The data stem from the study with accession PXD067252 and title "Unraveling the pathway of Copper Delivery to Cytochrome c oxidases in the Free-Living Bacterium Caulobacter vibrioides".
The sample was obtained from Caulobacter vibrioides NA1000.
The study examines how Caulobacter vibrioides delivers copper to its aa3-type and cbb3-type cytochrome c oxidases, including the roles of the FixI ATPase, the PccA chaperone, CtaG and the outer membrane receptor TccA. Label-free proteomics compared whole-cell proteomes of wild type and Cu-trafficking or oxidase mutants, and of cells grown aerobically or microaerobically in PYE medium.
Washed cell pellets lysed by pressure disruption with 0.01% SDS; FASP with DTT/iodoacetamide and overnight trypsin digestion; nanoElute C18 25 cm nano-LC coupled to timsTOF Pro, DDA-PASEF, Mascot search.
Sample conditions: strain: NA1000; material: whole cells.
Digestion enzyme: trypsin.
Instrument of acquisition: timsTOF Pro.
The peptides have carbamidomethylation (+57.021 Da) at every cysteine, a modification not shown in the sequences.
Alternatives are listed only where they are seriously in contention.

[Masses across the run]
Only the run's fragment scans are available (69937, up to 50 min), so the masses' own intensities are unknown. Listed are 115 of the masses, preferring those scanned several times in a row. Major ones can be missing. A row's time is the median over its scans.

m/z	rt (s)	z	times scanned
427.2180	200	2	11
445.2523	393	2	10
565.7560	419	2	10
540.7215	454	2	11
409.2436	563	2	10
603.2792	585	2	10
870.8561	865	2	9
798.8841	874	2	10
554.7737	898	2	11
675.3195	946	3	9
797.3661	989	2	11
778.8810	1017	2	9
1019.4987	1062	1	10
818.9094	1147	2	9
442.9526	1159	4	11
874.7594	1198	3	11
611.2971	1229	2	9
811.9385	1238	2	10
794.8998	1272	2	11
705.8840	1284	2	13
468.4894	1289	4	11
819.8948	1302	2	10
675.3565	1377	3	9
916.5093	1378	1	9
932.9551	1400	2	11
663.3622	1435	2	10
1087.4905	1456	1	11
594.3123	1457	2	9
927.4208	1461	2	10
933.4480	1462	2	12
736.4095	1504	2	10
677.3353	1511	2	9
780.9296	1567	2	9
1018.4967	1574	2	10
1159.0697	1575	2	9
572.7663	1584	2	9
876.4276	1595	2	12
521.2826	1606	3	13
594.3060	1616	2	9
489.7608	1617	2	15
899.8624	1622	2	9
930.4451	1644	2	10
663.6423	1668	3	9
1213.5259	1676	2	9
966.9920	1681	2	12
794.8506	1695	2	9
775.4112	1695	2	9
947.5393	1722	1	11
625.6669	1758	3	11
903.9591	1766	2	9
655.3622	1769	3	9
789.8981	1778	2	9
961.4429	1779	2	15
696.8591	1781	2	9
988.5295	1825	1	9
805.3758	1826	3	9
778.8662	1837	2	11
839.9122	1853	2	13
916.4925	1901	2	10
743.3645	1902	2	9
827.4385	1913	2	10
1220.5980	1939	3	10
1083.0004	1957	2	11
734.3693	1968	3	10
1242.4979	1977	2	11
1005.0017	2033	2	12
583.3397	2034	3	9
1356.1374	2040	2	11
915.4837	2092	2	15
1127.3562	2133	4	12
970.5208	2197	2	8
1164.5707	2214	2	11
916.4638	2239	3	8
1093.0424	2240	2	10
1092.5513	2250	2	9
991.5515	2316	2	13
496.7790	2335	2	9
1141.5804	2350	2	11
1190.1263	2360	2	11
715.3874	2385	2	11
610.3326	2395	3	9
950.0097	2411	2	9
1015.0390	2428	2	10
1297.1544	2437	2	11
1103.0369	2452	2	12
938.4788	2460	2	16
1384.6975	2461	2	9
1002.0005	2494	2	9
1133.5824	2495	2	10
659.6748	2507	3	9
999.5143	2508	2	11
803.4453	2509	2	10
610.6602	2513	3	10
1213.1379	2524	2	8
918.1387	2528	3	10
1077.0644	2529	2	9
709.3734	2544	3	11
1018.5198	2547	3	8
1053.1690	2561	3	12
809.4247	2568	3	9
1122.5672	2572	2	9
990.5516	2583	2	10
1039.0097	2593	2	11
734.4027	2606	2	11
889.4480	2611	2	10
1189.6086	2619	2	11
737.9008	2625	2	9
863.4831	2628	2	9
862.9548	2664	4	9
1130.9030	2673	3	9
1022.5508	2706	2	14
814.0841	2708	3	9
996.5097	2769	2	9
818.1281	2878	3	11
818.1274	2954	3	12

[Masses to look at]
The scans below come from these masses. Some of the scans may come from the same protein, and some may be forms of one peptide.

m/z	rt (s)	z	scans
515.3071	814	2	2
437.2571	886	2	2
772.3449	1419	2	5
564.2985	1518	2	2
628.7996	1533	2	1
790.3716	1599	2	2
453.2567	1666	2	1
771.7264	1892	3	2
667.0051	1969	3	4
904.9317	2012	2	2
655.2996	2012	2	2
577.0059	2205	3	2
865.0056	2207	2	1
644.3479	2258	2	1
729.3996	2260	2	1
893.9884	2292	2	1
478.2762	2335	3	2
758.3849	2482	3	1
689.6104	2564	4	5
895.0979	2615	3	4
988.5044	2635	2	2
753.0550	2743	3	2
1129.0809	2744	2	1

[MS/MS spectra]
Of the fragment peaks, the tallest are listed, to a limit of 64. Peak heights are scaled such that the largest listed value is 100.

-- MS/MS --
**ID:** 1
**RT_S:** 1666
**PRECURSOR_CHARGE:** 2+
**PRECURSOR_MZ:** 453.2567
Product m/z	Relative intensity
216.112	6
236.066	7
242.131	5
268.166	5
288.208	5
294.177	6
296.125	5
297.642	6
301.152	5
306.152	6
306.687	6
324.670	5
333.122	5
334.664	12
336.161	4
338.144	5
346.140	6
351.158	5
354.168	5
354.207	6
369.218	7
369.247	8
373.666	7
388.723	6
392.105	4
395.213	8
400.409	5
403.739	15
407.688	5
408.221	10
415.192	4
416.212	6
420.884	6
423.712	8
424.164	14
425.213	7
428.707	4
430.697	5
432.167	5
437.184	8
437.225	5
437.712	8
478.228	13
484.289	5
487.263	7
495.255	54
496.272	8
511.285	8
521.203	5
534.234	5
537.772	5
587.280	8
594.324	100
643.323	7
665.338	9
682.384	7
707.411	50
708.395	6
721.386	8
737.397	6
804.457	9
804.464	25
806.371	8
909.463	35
Sequence: TPIVSNFK, 0.99
From: DNA-directed RNA polymerase subunit beta' (rpoC, Q9AAU1)
Explained peaks: y2 at 294.177, int(VSN) at 301.152, y6²⁺ at 354.207, y3 at 408.221, y4-NH3 at 478.228, y4 at 495.255, int(PIVSN) at 511.285, y5 at 594.324, y6 at 707.411, y7 at 804.464

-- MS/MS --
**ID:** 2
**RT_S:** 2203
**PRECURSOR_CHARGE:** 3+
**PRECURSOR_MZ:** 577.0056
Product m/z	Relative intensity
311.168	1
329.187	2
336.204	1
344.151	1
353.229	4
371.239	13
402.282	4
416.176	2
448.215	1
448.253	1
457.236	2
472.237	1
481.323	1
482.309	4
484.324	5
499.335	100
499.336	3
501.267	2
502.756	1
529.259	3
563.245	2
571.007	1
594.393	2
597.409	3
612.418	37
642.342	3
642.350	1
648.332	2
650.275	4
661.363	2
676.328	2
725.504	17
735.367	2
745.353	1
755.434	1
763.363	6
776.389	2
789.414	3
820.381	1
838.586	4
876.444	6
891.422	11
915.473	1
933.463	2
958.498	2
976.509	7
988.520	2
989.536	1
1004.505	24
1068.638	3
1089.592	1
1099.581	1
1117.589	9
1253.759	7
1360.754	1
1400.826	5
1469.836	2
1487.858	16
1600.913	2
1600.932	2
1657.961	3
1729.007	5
Sequence: AGISFGKDDIIIPVRK, 0.99
From: DNA-directed RNA polymerase subunit beta' (rpoC, Q9AAU1)
Explained peaks: b4-H2O at 311.168, int(PVR) at 353.229, y3 at 402.282, int(GKDD) at 416.176, int(FGKD) at 448.215, int(KDDI) at 472.237, y4-H2O at 481.323, y4-NH3 at 482.309, y4 at 499.335, b10²⁺ at 502.756, precursor-H2O³⁺ at 571.007, y5 at 612.418, b7 at 661.363, y6 at 725.504, b8 at 776.389, y7 at 838.586, b9 at 891.422, a10 at 976.509, b10 at 1004.505, y9 at 1068.638, a11 at 1089.592, b11-H2O at 1099.581, b11 at 1117.589, y11 at 1253.759, y12 at 1400.826, y13-H2O at 1469.836, y13 at 1487.858, y14 at 1600.932, y15 at 1657.961, precursor at 1729.007

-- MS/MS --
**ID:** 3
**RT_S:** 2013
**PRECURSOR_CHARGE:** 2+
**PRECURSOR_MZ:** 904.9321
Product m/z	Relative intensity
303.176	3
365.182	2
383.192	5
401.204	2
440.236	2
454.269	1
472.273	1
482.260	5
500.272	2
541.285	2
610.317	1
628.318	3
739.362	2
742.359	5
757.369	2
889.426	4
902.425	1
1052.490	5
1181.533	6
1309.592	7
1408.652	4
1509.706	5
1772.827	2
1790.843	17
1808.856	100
Sequence: EGLTVQEYFNSTHGAR, 0.99
From: DNA-directed RNA polymerase subunit beta' (rpoC, Q9AAU1)
Explained peaks: y3 at 303.176, b4-H2O at 383.192, b4 at 401.204, y4 at 440.236, a5 at 472.273, b5-H2O at 482.260, b5 at 500.272, y5 at 541.285, b6-H2O at 610.317, b7-H2O at 739.362, y7 at 742.359, b7 at 757.369, y8 at 889.426, b8-H2O at 902.425, y9 at 1052.490, b10 at 1181.533, y11 at 1309.592, y12 at 1408.652, y13 at 1509.706, precursor at 1808.856

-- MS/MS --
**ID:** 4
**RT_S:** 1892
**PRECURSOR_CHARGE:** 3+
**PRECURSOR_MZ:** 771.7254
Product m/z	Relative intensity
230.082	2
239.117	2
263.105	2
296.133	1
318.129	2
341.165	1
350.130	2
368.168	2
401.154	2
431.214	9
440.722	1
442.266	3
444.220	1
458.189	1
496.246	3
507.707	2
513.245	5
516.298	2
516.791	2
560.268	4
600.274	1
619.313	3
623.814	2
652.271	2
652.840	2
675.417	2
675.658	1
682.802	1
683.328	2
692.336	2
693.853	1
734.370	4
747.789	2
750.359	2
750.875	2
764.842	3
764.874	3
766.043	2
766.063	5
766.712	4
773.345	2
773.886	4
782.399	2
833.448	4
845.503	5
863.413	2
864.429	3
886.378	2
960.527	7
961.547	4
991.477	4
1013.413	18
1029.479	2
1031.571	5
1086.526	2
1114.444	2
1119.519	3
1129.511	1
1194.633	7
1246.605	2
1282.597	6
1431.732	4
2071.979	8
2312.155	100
Sequence: KLAEEYEQQYADGLITKGEK, 0.90
From: DNA-directed RNA polymerase subunit beta' (rpoC, Q9AAU1)
Explained peaks: b4 at 442.266, b8²⁺ at 496.246, y10²⁺ at 516.298, b9²⁺ at 560.268, y12-H2O²⁺ at 652.840, b6 at 734.370, precursor-NH3³⁺ at 766.043, y8 at 845.503, b7 at 863.413, y9 at 960.527, b8 at 991.477, y10 at 1031.571, b9 at 1119.519, y11 at 1194.633, b10 at 1282.597, y18 at 2071.979

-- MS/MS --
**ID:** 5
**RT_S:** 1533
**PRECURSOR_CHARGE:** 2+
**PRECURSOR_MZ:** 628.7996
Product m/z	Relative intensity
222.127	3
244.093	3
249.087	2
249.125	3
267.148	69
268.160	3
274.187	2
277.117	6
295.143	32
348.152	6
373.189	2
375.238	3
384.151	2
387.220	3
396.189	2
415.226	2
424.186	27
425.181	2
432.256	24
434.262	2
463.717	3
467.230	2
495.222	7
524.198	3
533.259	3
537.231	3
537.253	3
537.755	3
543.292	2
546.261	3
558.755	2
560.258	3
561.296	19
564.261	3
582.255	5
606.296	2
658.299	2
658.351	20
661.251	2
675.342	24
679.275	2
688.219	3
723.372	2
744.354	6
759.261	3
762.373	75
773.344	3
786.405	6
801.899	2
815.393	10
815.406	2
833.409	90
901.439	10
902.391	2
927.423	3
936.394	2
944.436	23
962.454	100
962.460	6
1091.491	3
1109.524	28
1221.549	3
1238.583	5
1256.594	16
Sequence: FFEASNEGTVR, 0.99
From: DNA-directed RNA polymerase subunit beta' (rpoC, Q9AAU1)
Explained peaks: int(NE) at 244.093, int(FE-CO) at 249.125, a2 at 267.148, y2 at 274.187, int(FE) at 277.117, b2 at 295.143, int(FEA) at 348.152, y3 at 375.238, a3 at 396.189, y4-NH3 at 415.226, b3 at 424.186, y4 at 432.256, a4 at 467.230, b4 at 495.222, y5-H2O at 543.292, y10-H2O²⁺ at 546.261, y5 at 561.296, b5 at 582.255, y6 at 675.342, b6-NH3 at 679.275, y7 at 762.373, y8-H2O at 815.406, y8 at 833.409, y9-H2O at 944.436, y9 at 962.454, y10 at 1109.524, precursor at 1256.594

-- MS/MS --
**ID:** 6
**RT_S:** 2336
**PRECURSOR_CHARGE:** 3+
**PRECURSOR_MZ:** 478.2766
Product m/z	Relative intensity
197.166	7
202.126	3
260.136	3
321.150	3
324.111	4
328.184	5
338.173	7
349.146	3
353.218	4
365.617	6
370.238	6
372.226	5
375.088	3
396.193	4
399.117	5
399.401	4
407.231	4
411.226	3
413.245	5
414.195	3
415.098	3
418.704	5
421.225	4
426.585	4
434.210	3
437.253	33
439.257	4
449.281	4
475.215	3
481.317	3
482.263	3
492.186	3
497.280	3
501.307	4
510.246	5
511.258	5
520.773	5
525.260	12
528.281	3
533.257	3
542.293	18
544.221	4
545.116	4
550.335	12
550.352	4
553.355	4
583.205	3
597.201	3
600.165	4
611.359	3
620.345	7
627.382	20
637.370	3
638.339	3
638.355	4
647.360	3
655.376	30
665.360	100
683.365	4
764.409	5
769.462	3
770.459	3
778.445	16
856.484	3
Sequence: KEIGNLIDIVYR, 0.90
From: DNA-directed RNA polymerase subunit beta' (rpoC, Q9AAU1)
Explained peaks: int(DIV) at 328.184, b3-H2O at 353.218, b4-NH3 at 411.226, int(EIGN) at 414.195, y3 at 437.253, b5 at 542.293, y4 at 550.335, a6 at 627.382, b6-H2O at 637.370, b6-NH3 at 638.355, b6 at 655.376, y5 at 665.360, y6 at 778.445

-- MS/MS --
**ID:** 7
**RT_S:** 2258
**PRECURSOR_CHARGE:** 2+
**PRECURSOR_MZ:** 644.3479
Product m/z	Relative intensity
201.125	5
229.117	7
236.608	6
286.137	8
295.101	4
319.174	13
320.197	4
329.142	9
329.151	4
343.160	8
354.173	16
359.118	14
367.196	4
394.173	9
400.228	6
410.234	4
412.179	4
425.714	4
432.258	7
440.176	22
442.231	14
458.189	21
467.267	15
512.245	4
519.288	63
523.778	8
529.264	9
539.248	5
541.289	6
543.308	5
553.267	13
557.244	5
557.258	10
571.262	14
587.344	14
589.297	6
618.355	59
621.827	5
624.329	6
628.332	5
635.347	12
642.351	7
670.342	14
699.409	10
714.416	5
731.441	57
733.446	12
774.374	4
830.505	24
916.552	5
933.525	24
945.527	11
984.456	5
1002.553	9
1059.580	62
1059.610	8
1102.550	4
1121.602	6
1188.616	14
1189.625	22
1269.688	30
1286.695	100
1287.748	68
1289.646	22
Sequence: VEGGDVLVSLGSR, 0.99
From: DNA-directed RNA polymerase subunit beta' (rpoC, Q9AAU1)
Explained peaks: a2 at 201.125, b2 at 229.117, b3 at 286.137, y3 at 319.174, b4 at 343.160, int(EGGD) at 359.118, y4 at 432.258, b5-H2O at 440.176, b5 at 458.189, y5 at 519.288, a6 at 529.264, b6-H2O at 539.248, b6 at 557.258, y6 at 618.355, precursor-H2O²⁺ at 635.347, b7 at 670.342, y7-NH3 at 714.416, y7 at 731.441, y8 at 830.505, y9 at 945.527, y10 at 1002.553, y11 at 1059.580, y12 at 1188.616

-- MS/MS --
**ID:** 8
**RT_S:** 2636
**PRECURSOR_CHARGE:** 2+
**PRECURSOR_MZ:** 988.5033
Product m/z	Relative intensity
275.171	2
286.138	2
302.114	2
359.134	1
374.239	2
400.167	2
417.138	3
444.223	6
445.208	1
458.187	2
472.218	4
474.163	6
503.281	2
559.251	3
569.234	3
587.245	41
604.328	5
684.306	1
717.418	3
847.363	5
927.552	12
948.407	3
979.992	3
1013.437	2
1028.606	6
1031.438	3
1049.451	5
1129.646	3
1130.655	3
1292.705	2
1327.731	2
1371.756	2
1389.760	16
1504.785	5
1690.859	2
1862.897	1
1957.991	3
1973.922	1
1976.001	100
Sequence: LGDWDPYTTPIITEVAGK, 0.99
From: DNA-directed RNA polymerase subunit beta' (rpoC, Q9AAU1)
Explained peaks: y3 at 275.171, b3 at 286.138, int(DW) at 302.114, int(GDW) at 359.134, y4 at 374.239, int(DWD) at 417.138, a4 at 444.223, b4 at 472.218, int(GDWD) at 474.163, y5 at 503.281, a5 at 559.251, b5-H2O at 569.234, b5 at 587.245, y6 at 604.328, y7 at 717.418, b7 at 847.363, y9 at 927.552, b8 at 948.407, precursor-NH3²⁺ at 979.992, y10 at 1028.606, b9-H2O at 1031.438, b9 at 1049.451, y11 at 1129.646, y11 13C at 1130.655, y12 at 1292.705, y13-H2O at 1371.756, y13 at 1389.760, y14 at 1504.785, y15 at 1690.859, y17 at 1862.897, precursor at 1976.001

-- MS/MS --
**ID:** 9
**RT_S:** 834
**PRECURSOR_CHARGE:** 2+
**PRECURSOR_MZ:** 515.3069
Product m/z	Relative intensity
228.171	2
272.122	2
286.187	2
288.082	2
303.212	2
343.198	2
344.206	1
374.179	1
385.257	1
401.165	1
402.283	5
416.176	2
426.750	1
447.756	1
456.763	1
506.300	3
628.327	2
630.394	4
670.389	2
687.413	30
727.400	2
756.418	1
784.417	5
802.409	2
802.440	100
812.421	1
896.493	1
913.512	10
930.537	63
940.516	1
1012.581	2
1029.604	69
Sequence: VKDGDLVKR, 0.99
From: DNA-directed RNA polymerase subunit beta' (rpoC, Q9AAU1)
Explained peaks: b2 at 228.171, y2-NH3 at 286.187, int(DGD) at 288.082, y2 at 303.212, b3 at 343.198, y3-NH3 at 385.257, int(DGDL) at 401.165, y3 at 402.283, int(KDGD) at 416.176, y8-H2O²⁺ at 456.763, precursor-H2O²⁺ at 506.300, b6 at 628.327, y5 at 630.394, y6-NH3 at 670.389, y6 at 687.413, b7 at 727.400, y7 at 802.440, y8-NH3 at 913.512, y8 at 930.537, precursor at 1029.604

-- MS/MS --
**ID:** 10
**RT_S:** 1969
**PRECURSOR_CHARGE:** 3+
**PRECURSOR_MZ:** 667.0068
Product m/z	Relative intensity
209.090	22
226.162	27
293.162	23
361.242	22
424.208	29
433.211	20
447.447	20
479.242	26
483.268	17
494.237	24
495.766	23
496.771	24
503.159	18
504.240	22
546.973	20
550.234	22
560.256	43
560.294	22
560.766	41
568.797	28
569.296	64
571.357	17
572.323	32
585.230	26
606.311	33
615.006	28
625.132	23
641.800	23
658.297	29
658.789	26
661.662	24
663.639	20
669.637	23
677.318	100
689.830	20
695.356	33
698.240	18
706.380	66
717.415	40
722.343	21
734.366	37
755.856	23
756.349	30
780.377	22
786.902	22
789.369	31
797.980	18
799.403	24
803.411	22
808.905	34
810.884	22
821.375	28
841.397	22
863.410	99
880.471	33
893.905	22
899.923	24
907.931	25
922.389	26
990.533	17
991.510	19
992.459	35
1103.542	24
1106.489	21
Against scan 4, the neutral mass is about 314.16 Da lighter. Recurring here: that scan's b6 and b7. Shifted by that mass: scan 4's y10 to 717.415 (y7 here), y11 to 880.471 (y8 here).
Sequence: KLAEEYEQQYADGLITK, 0.90
From: DNA-directed RNA polymerase subunit beta' (rpoC, Q9AAU1)
Explained peaks: y3 at 361.242, y9-H2O²⁺ at 495.766, y10²⁺ at 568.797, b10²⁺ at 641.800, b11²⁺ at 677.318, y7 at 717.415, b6 at 734.366, b14-H2O²⁺ at 810.884, b7 at 863.410, y8 at 880.471, y9-H2O at 990.533, y9-NH3 at 991.510

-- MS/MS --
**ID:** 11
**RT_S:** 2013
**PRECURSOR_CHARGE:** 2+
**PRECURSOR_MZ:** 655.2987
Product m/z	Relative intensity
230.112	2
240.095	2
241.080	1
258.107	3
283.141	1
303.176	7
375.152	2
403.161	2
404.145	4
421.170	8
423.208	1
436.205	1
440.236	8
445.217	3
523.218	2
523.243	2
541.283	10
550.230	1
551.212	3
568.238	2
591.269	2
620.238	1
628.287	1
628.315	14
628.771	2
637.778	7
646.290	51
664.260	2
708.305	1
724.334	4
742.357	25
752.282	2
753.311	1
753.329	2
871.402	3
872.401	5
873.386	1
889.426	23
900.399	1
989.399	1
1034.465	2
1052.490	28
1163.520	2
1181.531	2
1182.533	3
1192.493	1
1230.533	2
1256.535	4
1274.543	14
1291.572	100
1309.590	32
Compared with scan 3, this peptide measures about 499.27 Da lighter. The peaks in common include that scan's y3, y4, y5, y7, y8 and y9. Shifted by that mass: scan 3's b7 to 258.107 (b2 here).
Sequence: QEYFNSTHGAR, 0.99
From: DNA-directed RNA polymerase subunit beta' (rpoC, Q9AAU1)
Explained peaks: a2 at 230.112, b2-H2O at 240.095, b2-NH3 at 241.080, b2 at 258.107, y3 at 303.176, b3-H2O at 403.161, b3-NH3 at 404.145, b3 at 421.170, y4-NH3 at 423.208, y4 at 440.236, y8²⁺ at 445.217, y5 at 541.283, b4-H2O at 550.230, b4-NH3 at 551.212, b4 at 568.238, y10²⁺ at 591.269, y6 at 628.315, precursor-H2O²⁺ at 646.290, y7 at 742.357, b6-NH3 at 752.282, y8-NH3 at 872.401, y8 at 889.426, y9 at 1052.490, y10-H2O at 1163.520, y10 at 1181.531, precursor at 1309.590

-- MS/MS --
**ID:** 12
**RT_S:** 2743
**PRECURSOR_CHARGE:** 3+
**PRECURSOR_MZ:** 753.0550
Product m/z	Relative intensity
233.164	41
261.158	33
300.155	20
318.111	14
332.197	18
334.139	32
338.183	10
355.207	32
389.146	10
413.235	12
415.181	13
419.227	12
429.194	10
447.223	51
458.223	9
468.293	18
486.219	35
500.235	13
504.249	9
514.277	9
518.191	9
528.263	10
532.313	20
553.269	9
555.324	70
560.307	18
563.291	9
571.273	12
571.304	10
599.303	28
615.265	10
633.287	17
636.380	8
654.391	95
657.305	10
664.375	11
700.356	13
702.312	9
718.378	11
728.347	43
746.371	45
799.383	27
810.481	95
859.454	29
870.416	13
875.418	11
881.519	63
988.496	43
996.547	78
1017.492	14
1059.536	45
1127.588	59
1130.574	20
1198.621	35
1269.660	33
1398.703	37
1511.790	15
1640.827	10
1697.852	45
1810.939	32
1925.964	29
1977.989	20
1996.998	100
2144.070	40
Sequence: IFADLGEIEAAMDAGVVSLHAK, 0.99
From: DNA-directed RNA polymerase subunit beta' (rpoC, Q9AAU1)
Explained peaks: a2 at 233.164, b2 at 261.158, int(ADL) at 300.155, int(AMD) at 318.111, b3 at 332.197, int(FAD) at 334.139, y3-NH3 at 338.183, y3 at 355.207, int(AAMD) at 389.146, int(LGEI) at 413.235, int(DLGE) at 415.181, a4 at 419.227, int(GEIE) at 429.194, b4 at 447.223, y4 at 468.293, a5 at 532.313, y5 at 555.324, b5 at 560.307, y6-H2O at 636.380, y6 at 654.391, a7 at 718.378, b7 at 746.371, y8 at 810.481, b8 at 859.454, y9 at 881.519, b9 at 988.496, y10 at 996.547, b10 at 1059.536, y11 at 1127.588, b11 at 1130.574, y12 at 1198.621, y13 at 1269.660, y14 at 1398.703, y15 at 1511.790, y16 at 1640.827, y17 at 1697.852, y18 at 1810.939, y19 at 1925.964, y20 at 1996.998, y21 at 2144.070

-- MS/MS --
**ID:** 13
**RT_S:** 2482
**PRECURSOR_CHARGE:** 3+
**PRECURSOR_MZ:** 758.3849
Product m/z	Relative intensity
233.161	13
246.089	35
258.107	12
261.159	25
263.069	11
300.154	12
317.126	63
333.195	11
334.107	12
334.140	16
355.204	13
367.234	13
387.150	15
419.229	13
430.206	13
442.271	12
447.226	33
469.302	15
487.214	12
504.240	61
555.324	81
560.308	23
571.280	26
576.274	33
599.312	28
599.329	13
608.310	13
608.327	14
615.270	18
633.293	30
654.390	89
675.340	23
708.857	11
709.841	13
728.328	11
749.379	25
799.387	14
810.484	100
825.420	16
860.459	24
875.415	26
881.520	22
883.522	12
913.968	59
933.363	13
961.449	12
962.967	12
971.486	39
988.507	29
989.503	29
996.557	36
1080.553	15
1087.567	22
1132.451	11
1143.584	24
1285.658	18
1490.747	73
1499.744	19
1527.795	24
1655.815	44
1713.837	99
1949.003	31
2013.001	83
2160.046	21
Relative to scan 12, the neutral mass is about 15.99 Da heavier. Recurring here: that scan's b5, b9, y3, y5, y6, y8, y9 and y10. Shifted by that mass: scan 12's y11 to 1143.584, y13 to 1285.658, y15 to 1527.795, y17 to 1713.837, y20 to 2013.001.
Sequence: IFADLGEIEAAM[Oxidation]DAGVVSLHAK, 0.99
From: DNA-directed RNA polymerase subunit beta' (rpoC, Q9AAU1)
Explained peaks: a2 at 233.161, b2 at 261.159, int(M[Oxidation]D) at 263.069, int(ADL) at 300.154, int(AM[Oxidation]D) at 334.107, int(FAD) at 334.140, y3 at 355.204, a4 at 419.229, b4 at 447.226, y5 at 555.324, b5 at 560.308, b6-H2O at 599.312, y6 at 654.390, y8 at 810.484, y9 at 881.520, y18²⁺ at 913.968, y19-NH3²⁺ at 962.967, y19²⁺ at 971.486, b9 at 988.507, b9 13C at 989.503, y10 at 996.557, y21²⁺ at 1080.553, y11 at 1143.584, y13 at 1285.658, y15 at 1527.795, y17 at 1713.837, y20-CH4SO at 1949.003, y20 at 2013.001, y21 at 2160.046
Likely interfering peptide: NMALVLEAVASNER, charge 2, m/z 758.89; its peaks: b2 at 246.089, b3 at 317.126, y5 at 576.274, y6 at 675.340, y10 at 1087.567

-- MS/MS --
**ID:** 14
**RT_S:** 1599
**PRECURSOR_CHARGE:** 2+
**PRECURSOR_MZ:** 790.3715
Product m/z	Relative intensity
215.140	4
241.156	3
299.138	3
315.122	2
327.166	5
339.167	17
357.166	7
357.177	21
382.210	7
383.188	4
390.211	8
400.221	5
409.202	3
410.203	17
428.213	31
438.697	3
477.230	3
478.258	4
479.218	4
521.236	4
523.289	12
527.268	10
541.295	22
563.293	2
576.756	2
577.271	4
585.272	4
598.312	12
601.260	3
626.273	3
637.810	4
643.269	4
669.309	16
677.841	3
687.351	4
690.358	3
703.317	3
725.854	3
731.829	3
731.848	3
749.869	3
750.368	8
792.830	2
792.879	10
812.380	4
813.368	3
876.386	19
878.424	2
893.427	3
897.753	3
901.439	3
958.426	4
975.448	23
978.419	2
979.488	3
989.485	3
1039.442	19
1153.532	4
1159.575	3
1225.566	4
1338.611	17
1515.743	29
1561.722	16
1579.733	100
Sequence: EINAIYMM[Oxidation]AHSGAR, 0.60; else EINAIYM[Oxidation]MAHSGAR, 0.35
Too few site-determining ions to place the modification firmly.
From: DNA-directed RNA polymerase subunit beta' (rpoC, Q9AAU1)
Explained peaks, assuming the first: a2 at 215.140, b3-H2O at 339.167, b3 at 357.177, y4 at 390.211, a4 at 400.221, b4-H2O at 410.203, b4 at 428.213, y8²⁺ at 438.697, b5-H2O at 523.289, y5 at 527.268, b5 at 541.295, y6 at 598.312, y12²⁺ at 669.309, b13²⁺ at 703.317, y13²⁺ at 725.854, y8-CH4SO at 812.380, y8 at 876.386, y9-CH4SO at 975.448, y9 at 1039.442, y11-CH4SO at 1159.575, precursor at 1579.733

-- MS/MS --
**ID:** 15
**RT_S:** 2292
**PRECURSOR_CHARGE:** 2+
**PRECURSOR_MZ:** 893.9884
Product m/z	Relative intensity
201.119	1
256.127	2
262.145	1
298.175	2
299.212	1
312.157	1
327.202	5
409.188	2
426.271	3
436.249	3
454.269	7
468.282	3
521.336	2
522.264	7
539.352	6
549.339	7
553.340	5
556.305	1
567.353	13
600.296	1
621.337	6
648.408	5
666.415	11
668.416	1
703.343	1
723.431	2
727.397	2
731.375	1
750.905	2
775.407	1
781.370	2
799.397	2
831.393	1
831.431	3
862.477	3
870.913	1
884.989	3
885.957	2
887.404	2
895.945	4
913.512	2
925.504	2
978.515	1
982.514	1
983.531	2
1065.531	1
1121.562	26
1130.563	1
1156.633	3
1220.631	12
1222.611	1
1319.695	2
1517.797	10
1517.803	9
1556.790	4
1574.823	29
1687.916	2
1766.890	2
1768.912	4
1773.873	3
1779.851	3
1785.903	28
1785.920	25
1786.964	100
Sequence: VIGPTVVGSDGALVIM[Oxidation]SR, 0.99
From: DNA-directed RNA polymerase subunit beta' (rpoC, Q9AAU1)
Explained peaks: int(GPT) at 256.127, int(PTV) at 298.175, y3 at 409.188, int(PTVVG) at 454.269, b5 at 468.282, y4 at 522.264, a6 at 539.352, b6-H2O at 549.339, b6 at 567.353, y5 at 621.337, b7-H2O at 648.408, b7 at 666.415, b8 at 723.431, y15-NH3²⁺ at 750.905, y8 at 862.477, precursor-H2O²⁺ at 884.989, y9-CH4SO at 913.512, b10 at 925.504, b11 at 982.514, y11 at 1121.562, y12-CH4SO at 1156.633, y12 at 1220.631, y13 at 1319.695, y15 at 1517.797, y16-H2O at 1556.790, y16 at 1574.823, y17 at 1687.916, precursor at 1786.964

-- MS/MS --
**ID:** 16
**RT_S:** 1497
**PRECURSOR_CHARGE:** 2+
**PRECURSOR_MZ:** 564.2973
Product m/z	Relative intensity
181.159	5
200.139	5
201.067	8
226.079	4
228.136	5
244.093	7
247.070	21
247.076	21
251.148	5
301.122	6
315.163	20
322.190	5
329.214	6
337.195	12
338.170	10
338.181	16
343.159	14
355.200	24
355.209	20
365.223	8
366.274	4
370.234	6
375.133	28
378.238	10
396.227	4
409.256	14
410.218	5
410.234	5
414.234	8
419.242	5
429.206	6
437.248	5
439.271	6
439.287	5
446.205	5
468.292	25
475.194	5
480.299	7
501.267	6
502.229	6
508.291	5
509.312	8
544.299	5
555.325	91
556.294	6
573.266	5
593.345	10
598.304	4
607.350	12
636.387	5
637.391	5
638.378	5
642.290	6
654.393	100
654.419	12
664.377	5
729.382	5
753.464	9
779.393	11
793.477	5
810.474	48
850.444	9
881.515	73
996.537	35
Relative to scan 12, this peptide measures about 1129.56 Da lighter. The peaks in common include scan 12's y3, y4, y5, y6, y8, y9 and y10.
Sequence: MDAGVVSLHAK, 0.99
From: DNA-directed RNA polymerase subunit beta' (rpoC, Q9AAU1)
Explained peaks: y2-H2O at 200.139, int(AGV) at 228.136, int(DAG) at 244.093, b2 at 247.076, int(LH) at 251.148, int(LHA) at 322.190, y3-H2O at 337.195, y3-NH3 at 338.181, int(DAGV) at 343.159, y3 at 355.209, b4 at 375.133, int(VSLH) at 437.248, y4 at 468.292, y5 at 555.325, b6 at 573.266, y6-H2O at 636.387, b7-H2O at 642.290, y6 at 654.393, y7 at 753.464, y8 at 810.474, y9 at 881.515, y10 at 996.537

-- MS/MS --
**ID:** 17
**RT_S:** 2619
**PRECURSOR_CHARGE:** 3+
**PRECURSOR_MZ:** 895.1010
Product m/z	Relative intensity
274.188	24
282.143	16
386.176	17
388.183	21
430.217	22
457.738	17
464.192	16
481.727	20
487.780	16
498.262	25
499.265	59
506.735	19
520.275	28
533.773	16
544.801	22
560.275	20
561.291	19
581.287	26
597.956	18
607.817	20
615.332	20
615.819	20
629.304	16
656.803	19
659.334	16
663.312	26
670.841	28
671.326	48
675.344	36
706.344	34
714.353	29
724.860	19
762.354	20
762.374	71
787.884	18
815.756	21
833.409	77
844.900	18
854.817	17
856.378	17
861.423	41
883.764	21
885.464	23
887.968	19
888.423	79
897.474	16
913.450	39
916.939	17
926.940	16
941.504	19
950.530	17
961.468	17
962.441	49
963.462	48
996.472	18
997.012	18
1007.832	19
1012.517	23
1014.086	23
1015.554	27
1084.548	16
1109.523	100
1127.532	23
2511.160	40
Relative to scan 5, this peptide measures about 1426.70 Da heavier. Shared peaks include scan 5's y2, y5, y6, y7, y8, y9 and y10.
Sequence: TFHIGGTAQVAEQSFFEASNEGTVR, 0.99
From: DNA-directed RNA polymerase subunit beta' (rpoC, Q9AAU1)
Explained peaks: y2 at 274.188, b3 at 386.176, y9²⁺ at 481.727, b4 at 499.265, b11-NH3²⁺ at 533.773, y5 at 561.291, y12-H2O²⁺ at 663.312, b13²⁺ at 670.841, y6 at 675.344, b7 at 714.353, y7 at 762.374, b15²⁺ at 787.884, y8 at 833.409, b16²⁺ at 861.423, b9 at 913.450, b17-H2O²⁺ at 916.939, b18²⁺ at 961.468, y9 at 962.441, b19-NH3²⁺ at 996.472, b10 at 1012.517, y10 at 1109.523

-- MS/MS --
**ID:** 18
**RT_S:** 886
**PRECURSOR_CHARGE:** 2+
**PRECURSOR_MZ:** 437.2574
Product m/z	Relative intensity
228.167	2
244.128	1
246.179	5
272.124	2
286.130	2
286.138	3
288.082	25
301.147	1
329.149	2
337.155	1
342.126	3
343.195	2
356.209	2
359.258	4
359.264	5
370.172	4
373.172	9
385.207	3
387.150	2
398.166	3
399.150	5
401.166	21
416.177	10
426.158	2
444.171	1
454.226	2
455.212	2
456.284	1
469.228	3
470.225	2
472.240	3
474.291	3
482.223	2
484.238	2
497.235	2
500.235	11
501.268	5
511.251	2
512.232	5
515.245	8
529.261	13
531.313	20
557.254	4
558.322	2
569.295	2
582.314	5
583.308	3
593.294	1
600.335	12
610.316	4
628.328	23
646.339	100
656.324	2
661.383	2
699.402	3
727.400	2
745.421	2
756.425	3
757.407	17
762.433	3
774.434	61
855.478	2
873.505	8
Relative to scan 9, the neutral mass is about 156.10 Da lighter. Shared peaks include scan 9's b2, b3, b6 and b7. Moved by the same mass: that scan's y3 to 246.179 (y2 here), y5 to 474.291 (y4 here), y6 to 531.313 (y5 here), y7 to 646.339 (y6 here), y8 to 774.434 (y7 here).
Sequence: VKDGDLVK, 0.99
From: DNA-directed RNA polymerase subunit beta' (rpoC, Q9AAU1)
Explained peaks: b2 at 228.167, int(KD) at 244.128, y2 at 246.179, int(GDL) at 286.138, int(DGD) at 288.082, int(KDG) at 301.147, b3 at 343.195, y3 at 359.264, int(GDLV) at 385.207, int(DGDL) at 401.166, int(KDGD) at 416.177, y4-H2O at 456.284, y4 at 474.291, b5-H2O at 497.235, b5 at 515.245, y5 at 531.313, a6 at 600.335, b6-H2O at 610.316, b6 at 628.328, y6 at 646.339, a7 at 699.402, b7 at 727.400, y7-H2O at 756.425, y7-NH3 at 757.407, y7 at 774.434, precursor at 873.505

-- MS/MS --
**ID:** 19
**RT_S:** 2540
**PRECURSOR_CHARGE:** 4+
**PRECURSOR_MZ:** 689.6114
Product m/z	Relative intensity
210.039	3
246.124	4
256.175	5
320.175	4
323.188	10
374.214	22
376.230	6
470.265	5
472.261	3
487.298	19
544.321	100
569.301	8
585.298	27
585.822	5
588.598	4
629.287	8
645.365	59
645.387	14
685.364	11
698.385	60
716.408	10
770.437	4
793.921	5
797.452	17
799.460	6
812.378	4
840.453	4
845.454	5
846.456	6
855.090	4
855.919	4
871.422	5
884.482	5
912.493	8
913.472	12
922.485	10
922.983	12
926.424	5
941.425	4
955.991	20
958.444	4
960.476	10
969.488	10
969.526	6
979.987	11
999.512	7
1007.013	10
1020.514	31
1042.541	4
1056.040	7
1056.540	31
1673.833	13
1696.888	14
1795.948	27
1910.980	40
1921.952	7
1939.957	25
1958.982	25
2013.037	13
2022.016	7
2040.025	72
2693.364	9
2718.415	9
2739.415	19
Sequence: IRAEDLVDGLSIREEVDEATGIAQR, 0.99
From: DNA-directed RNA polymerase subunit beta' (rpoC, Q9AAU1)
Explained peaks: y6²⁺ at 323.188, y3 at 374.214, b4 at 470.265, y4 at 487.298, y5 at 544.321, b5 at 585.298, y6 at 645.365, precursor-NH3⁴⁺ at 685.364, b6 at 698.385, y7 at 716.408, y14²⁺ at 793.921, b7 at 797.452, y8 at 845.454, a8 at 884.482, b8 at 912.493, y17-H2O²⁺ at 913.472, y17²⁺ at 922.485, y17²⁺ 13C at 922.983, b17²⁺ at 955.991, y9 at 960.476, b9 at 969.488, y18²⁺ at 979.987, b18²⁺ at 1020.514, b19²⁺ at 1056.040, y15 at 1673.833, b15 at 1696.888, b16 at 1795.948, b17 at 1910.980, y18 at 1958.982, b18-H2O at 2022.016, b18 at 2040.025

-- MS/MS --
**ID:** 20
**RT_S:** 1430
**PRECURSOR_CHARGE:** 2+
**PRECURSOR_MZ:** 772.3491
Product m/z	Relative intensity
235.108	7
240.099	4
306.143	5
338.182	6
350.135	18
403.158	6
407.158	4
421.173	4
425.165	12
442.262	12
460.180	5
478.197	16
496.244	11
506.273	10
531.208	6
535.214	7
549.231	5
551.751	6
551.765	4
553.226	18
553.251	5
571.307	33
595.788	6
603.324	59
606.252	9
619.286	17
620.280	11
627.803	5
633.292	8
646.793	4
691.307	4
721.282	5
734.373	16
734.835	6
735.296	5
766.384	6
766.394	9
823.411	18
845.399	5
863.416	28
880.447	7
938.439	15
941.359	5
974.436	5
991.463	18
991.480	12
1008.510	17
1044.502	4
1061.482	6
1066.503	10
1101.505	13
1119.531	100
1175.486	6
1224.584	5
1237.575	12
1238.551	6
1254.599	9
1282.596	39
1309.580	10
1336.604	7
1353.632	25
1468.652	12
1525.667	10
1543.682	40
Against scan 10, the neutral mass is about 455.31 Da lighter. Shared peaks include that scan's b6 and b7. Shifted by that mass: that scan's y8 to 425.165 (y4 here).
Sequence: KLAEEYEQQYADG, 0.99
From: DNA-directed RNA polymerase subunit beta' (rpoC, Q9AAU1)
Explained peaks: int(YA) at 235.108, int(YAD) at 350.135, int(YEQ-H2O) at 403.158, y4-H2O at 407.158, int(YEQ) at 421.173, y4 at 425.165, b4 at 442.262, int(QYAD) at 478.197, b8²⁺ at 496.244, y5-H2O at 535.214, int(YEQQ) at 549.231, b9-NH3²⁺ at 551.751, y5 at 553.226, b5 at 571.307, b10-NH3²⁺ at 633.292, b6 at 734.373, b12²⁺ at 734.835, b7-H2O at 845.399, b7 at 863.416, b8-NH3 at 974.436, b8 at 991.480, b9 at 1119.531, a10 at 1254.599, b10 at 1282.596, b11-NH3 at 1336.604, b11 at 1353.632, b12 at 1468.652, precursor at 1543.682

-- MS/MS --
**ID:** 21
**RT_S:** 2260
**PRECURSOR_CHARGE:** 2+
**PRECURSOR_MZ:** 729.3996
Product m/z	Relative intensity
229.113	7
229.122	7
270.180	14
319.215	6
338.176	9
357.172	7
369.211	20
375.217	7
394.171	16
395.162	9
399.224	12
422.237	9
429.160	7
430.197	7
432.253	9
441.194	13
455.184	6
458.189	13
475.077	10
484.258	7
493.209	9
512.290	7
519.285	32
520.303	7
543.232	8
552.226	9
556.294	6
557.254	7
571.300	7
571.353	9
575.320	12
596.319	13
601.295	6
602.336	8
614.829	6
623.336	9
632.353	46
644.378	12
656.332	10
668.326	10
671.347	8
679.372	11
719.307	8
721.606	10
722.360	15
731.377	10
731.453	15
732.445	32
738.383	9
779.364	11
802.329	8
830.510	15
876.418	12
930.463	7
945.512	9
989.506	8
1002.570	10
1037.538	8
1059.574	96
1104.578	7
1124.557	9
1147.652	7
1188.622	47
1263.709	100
Against scan 7, the neutral mass is about 170.10 Da heavier. Shared peaks include that scan's y4, y5, y7, y8, y10, y11 and y12. Moved by the same mass: that scan's b2 to 399.224 (b4 here).
Sequence: AVVEGGDVLVSLGSR, 0.99
From: DNA-directed RNA polymerase subunit beta' (rpoC, Q9AAU1)
Explained peaks: b3 at 270.180, b4 at 399.224, y4 at 432.253, y5 at 519.285, y7 at 731.453, y8 at 830.510, y10 at 1002.570, y11 at 1059.574, y12 at 1188.622

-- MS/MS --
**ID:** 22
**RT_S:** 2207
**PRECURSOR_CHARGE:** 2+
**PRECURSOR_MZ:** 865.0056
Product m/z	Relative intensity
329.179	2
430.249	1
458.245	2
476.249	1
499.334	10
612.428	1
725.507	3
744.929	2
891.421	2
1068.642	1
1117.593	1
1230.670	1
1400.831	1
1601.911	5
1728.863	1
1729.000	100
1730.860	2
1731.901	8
The same neutral mass as scan 2, in a different charge state and at about the same time. The peaks in common include that scan's b9, b11, y4, y5, y6, y9 and y12.
Sequence: AGISFGKDDIIIPVRK, 0.90
From: DNA-directed RNA polymerase subunit beta' (rpoC, Q9AAU1)
Explained peaks: b4 at 329.179, b5-H2O at 458.245, b5 at 476.249, y4 at 499.334, y5 at 612.428, y6 at 725.507, b9 at 891.421, y9 at 1068.642, b11 at 1117.593, b12 at 1230.670, y12 at 1400.831, precursor at 1729.000

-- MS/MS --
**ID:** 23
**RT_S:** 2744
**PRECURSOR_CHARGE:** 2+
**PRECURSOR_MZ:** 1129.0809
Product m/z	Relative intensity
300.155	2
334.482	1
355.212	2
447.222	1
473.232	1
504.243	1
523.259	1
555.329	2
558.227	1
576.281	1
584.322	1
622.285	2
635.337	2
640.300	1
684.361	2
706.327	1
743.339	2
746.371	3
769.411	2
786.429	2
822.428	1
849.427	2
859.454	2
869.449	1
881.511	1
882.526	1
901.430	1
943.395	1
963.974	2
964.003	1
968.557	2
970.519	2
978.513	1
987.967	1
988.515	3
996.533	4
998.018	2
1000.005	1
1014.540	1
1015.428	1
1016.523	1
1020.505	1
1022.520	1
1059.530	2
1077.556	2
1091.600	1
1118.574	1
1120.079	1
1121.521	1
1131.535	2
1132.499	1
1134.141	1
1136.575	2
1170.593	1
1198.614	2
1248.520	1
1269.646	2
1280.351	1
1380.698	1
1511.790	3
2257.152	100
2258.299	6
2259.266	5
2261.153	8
The same neutral mass as scan 12, in a different charge state and at about the same time. The peaks in common include scan 12's b10, y3, y5, y9, y10, y12, y13 and y15.
Sequence: IFADLGEIEAAMDAGVVSLHAK, 0.99
From: DNA-directed RNA polymerase subunit beta' (rpoC, Q9AAU1)
Explained peaks: y3 at 355.212, b4 at 447.222, y5 at 555.329, y13²⁺ at 635.337, b7 at 746.371, y17²⁺ at 849.427, b8 at 859.454, y9 at 881.511, b9 at 988.515, y10 at 996.533, b20²⁺ at 1020.505, b10 at 1059.530, precursor-H2O²⁺ at 1120.079, y12 at 1198.614, y13 at 1269.646, y14-H2O at 1380.698, y15 at 1511.790, precursor at 2257.152

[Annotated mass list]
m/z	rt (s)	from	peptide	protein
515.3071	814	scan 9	VKDGDLVKR	rpoC
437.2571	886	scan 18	VKDGDLVK	rpoC
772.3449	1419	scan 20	KLAEEYEQQYADG	rpoC
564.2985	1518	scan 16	MDAGVVSLHAK	rpoC
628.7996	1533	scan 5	FFEASNEGTVR	rpoC
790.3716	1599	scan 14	EINAIYMM[Oxidation]AHSGAR (site uncertain)	rpoC
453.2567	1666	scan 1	TPIVSNFK	rpoC
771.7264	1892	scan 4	KLAEEYEQQYADGLITKGEK	rpoC
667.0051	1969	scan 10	KLAEEYEQQYADGLITK	rpoC
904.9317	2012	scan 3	EGLTVQEYFNSTHGAR	rpoC
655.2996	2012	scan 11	QEYFNSTHGAR	rpoC
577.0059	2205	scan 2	AGISFGKDDIIIPVRK	rpoC
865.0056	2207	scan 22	AGISFGKDDIIIPVRK	rpoC
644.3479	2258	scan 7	VEGGDVLVSLGSR	rpoC
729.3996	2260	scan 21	AVVEGGDVLVSLGSR	rpoC
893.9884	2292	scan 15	VIGPTVVGSDGALVIM[Oxidation]SR	rpoC
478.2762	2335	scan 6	KEIGNLIDIVYR	rpoC
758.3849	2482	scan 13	IFADLGEIEAAM[Oxidation]DAGVVSLHAK	rpoC
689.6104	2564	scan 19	IRAEDLVDGLSIREEVDEATGIAQR	rpoC
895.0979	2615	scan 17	TFHIGGTAQVAEQSFFEASNEGTVR	rpoC
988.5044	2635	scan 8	LGDWDPYTTPIITEVAGK	rpoC
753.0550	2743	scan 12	IFADLGEIEAAMDAGVVSLHAK	rpoC
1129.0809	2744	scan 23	IFADLGEIEAAMDAGVVSLHAK	rpoC

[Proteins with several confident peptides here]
- Scans 1, 2, 3, 4, 5, 6, 7, 8, 9, 10, 11, 12, 13, 14, 15, 16, 17, 18, 19, 20, 21, 22 and 23: 20 peptides of DNA-directed RNA polymerase subunit beta' (rpoC, Q9AAU1). These scans cover residues 528-549, 599-610, 635-650, 659-678, 714-727, 753-776, 820-834, 930-972, 998-1006 and 1010-1052 of its 1396 residues.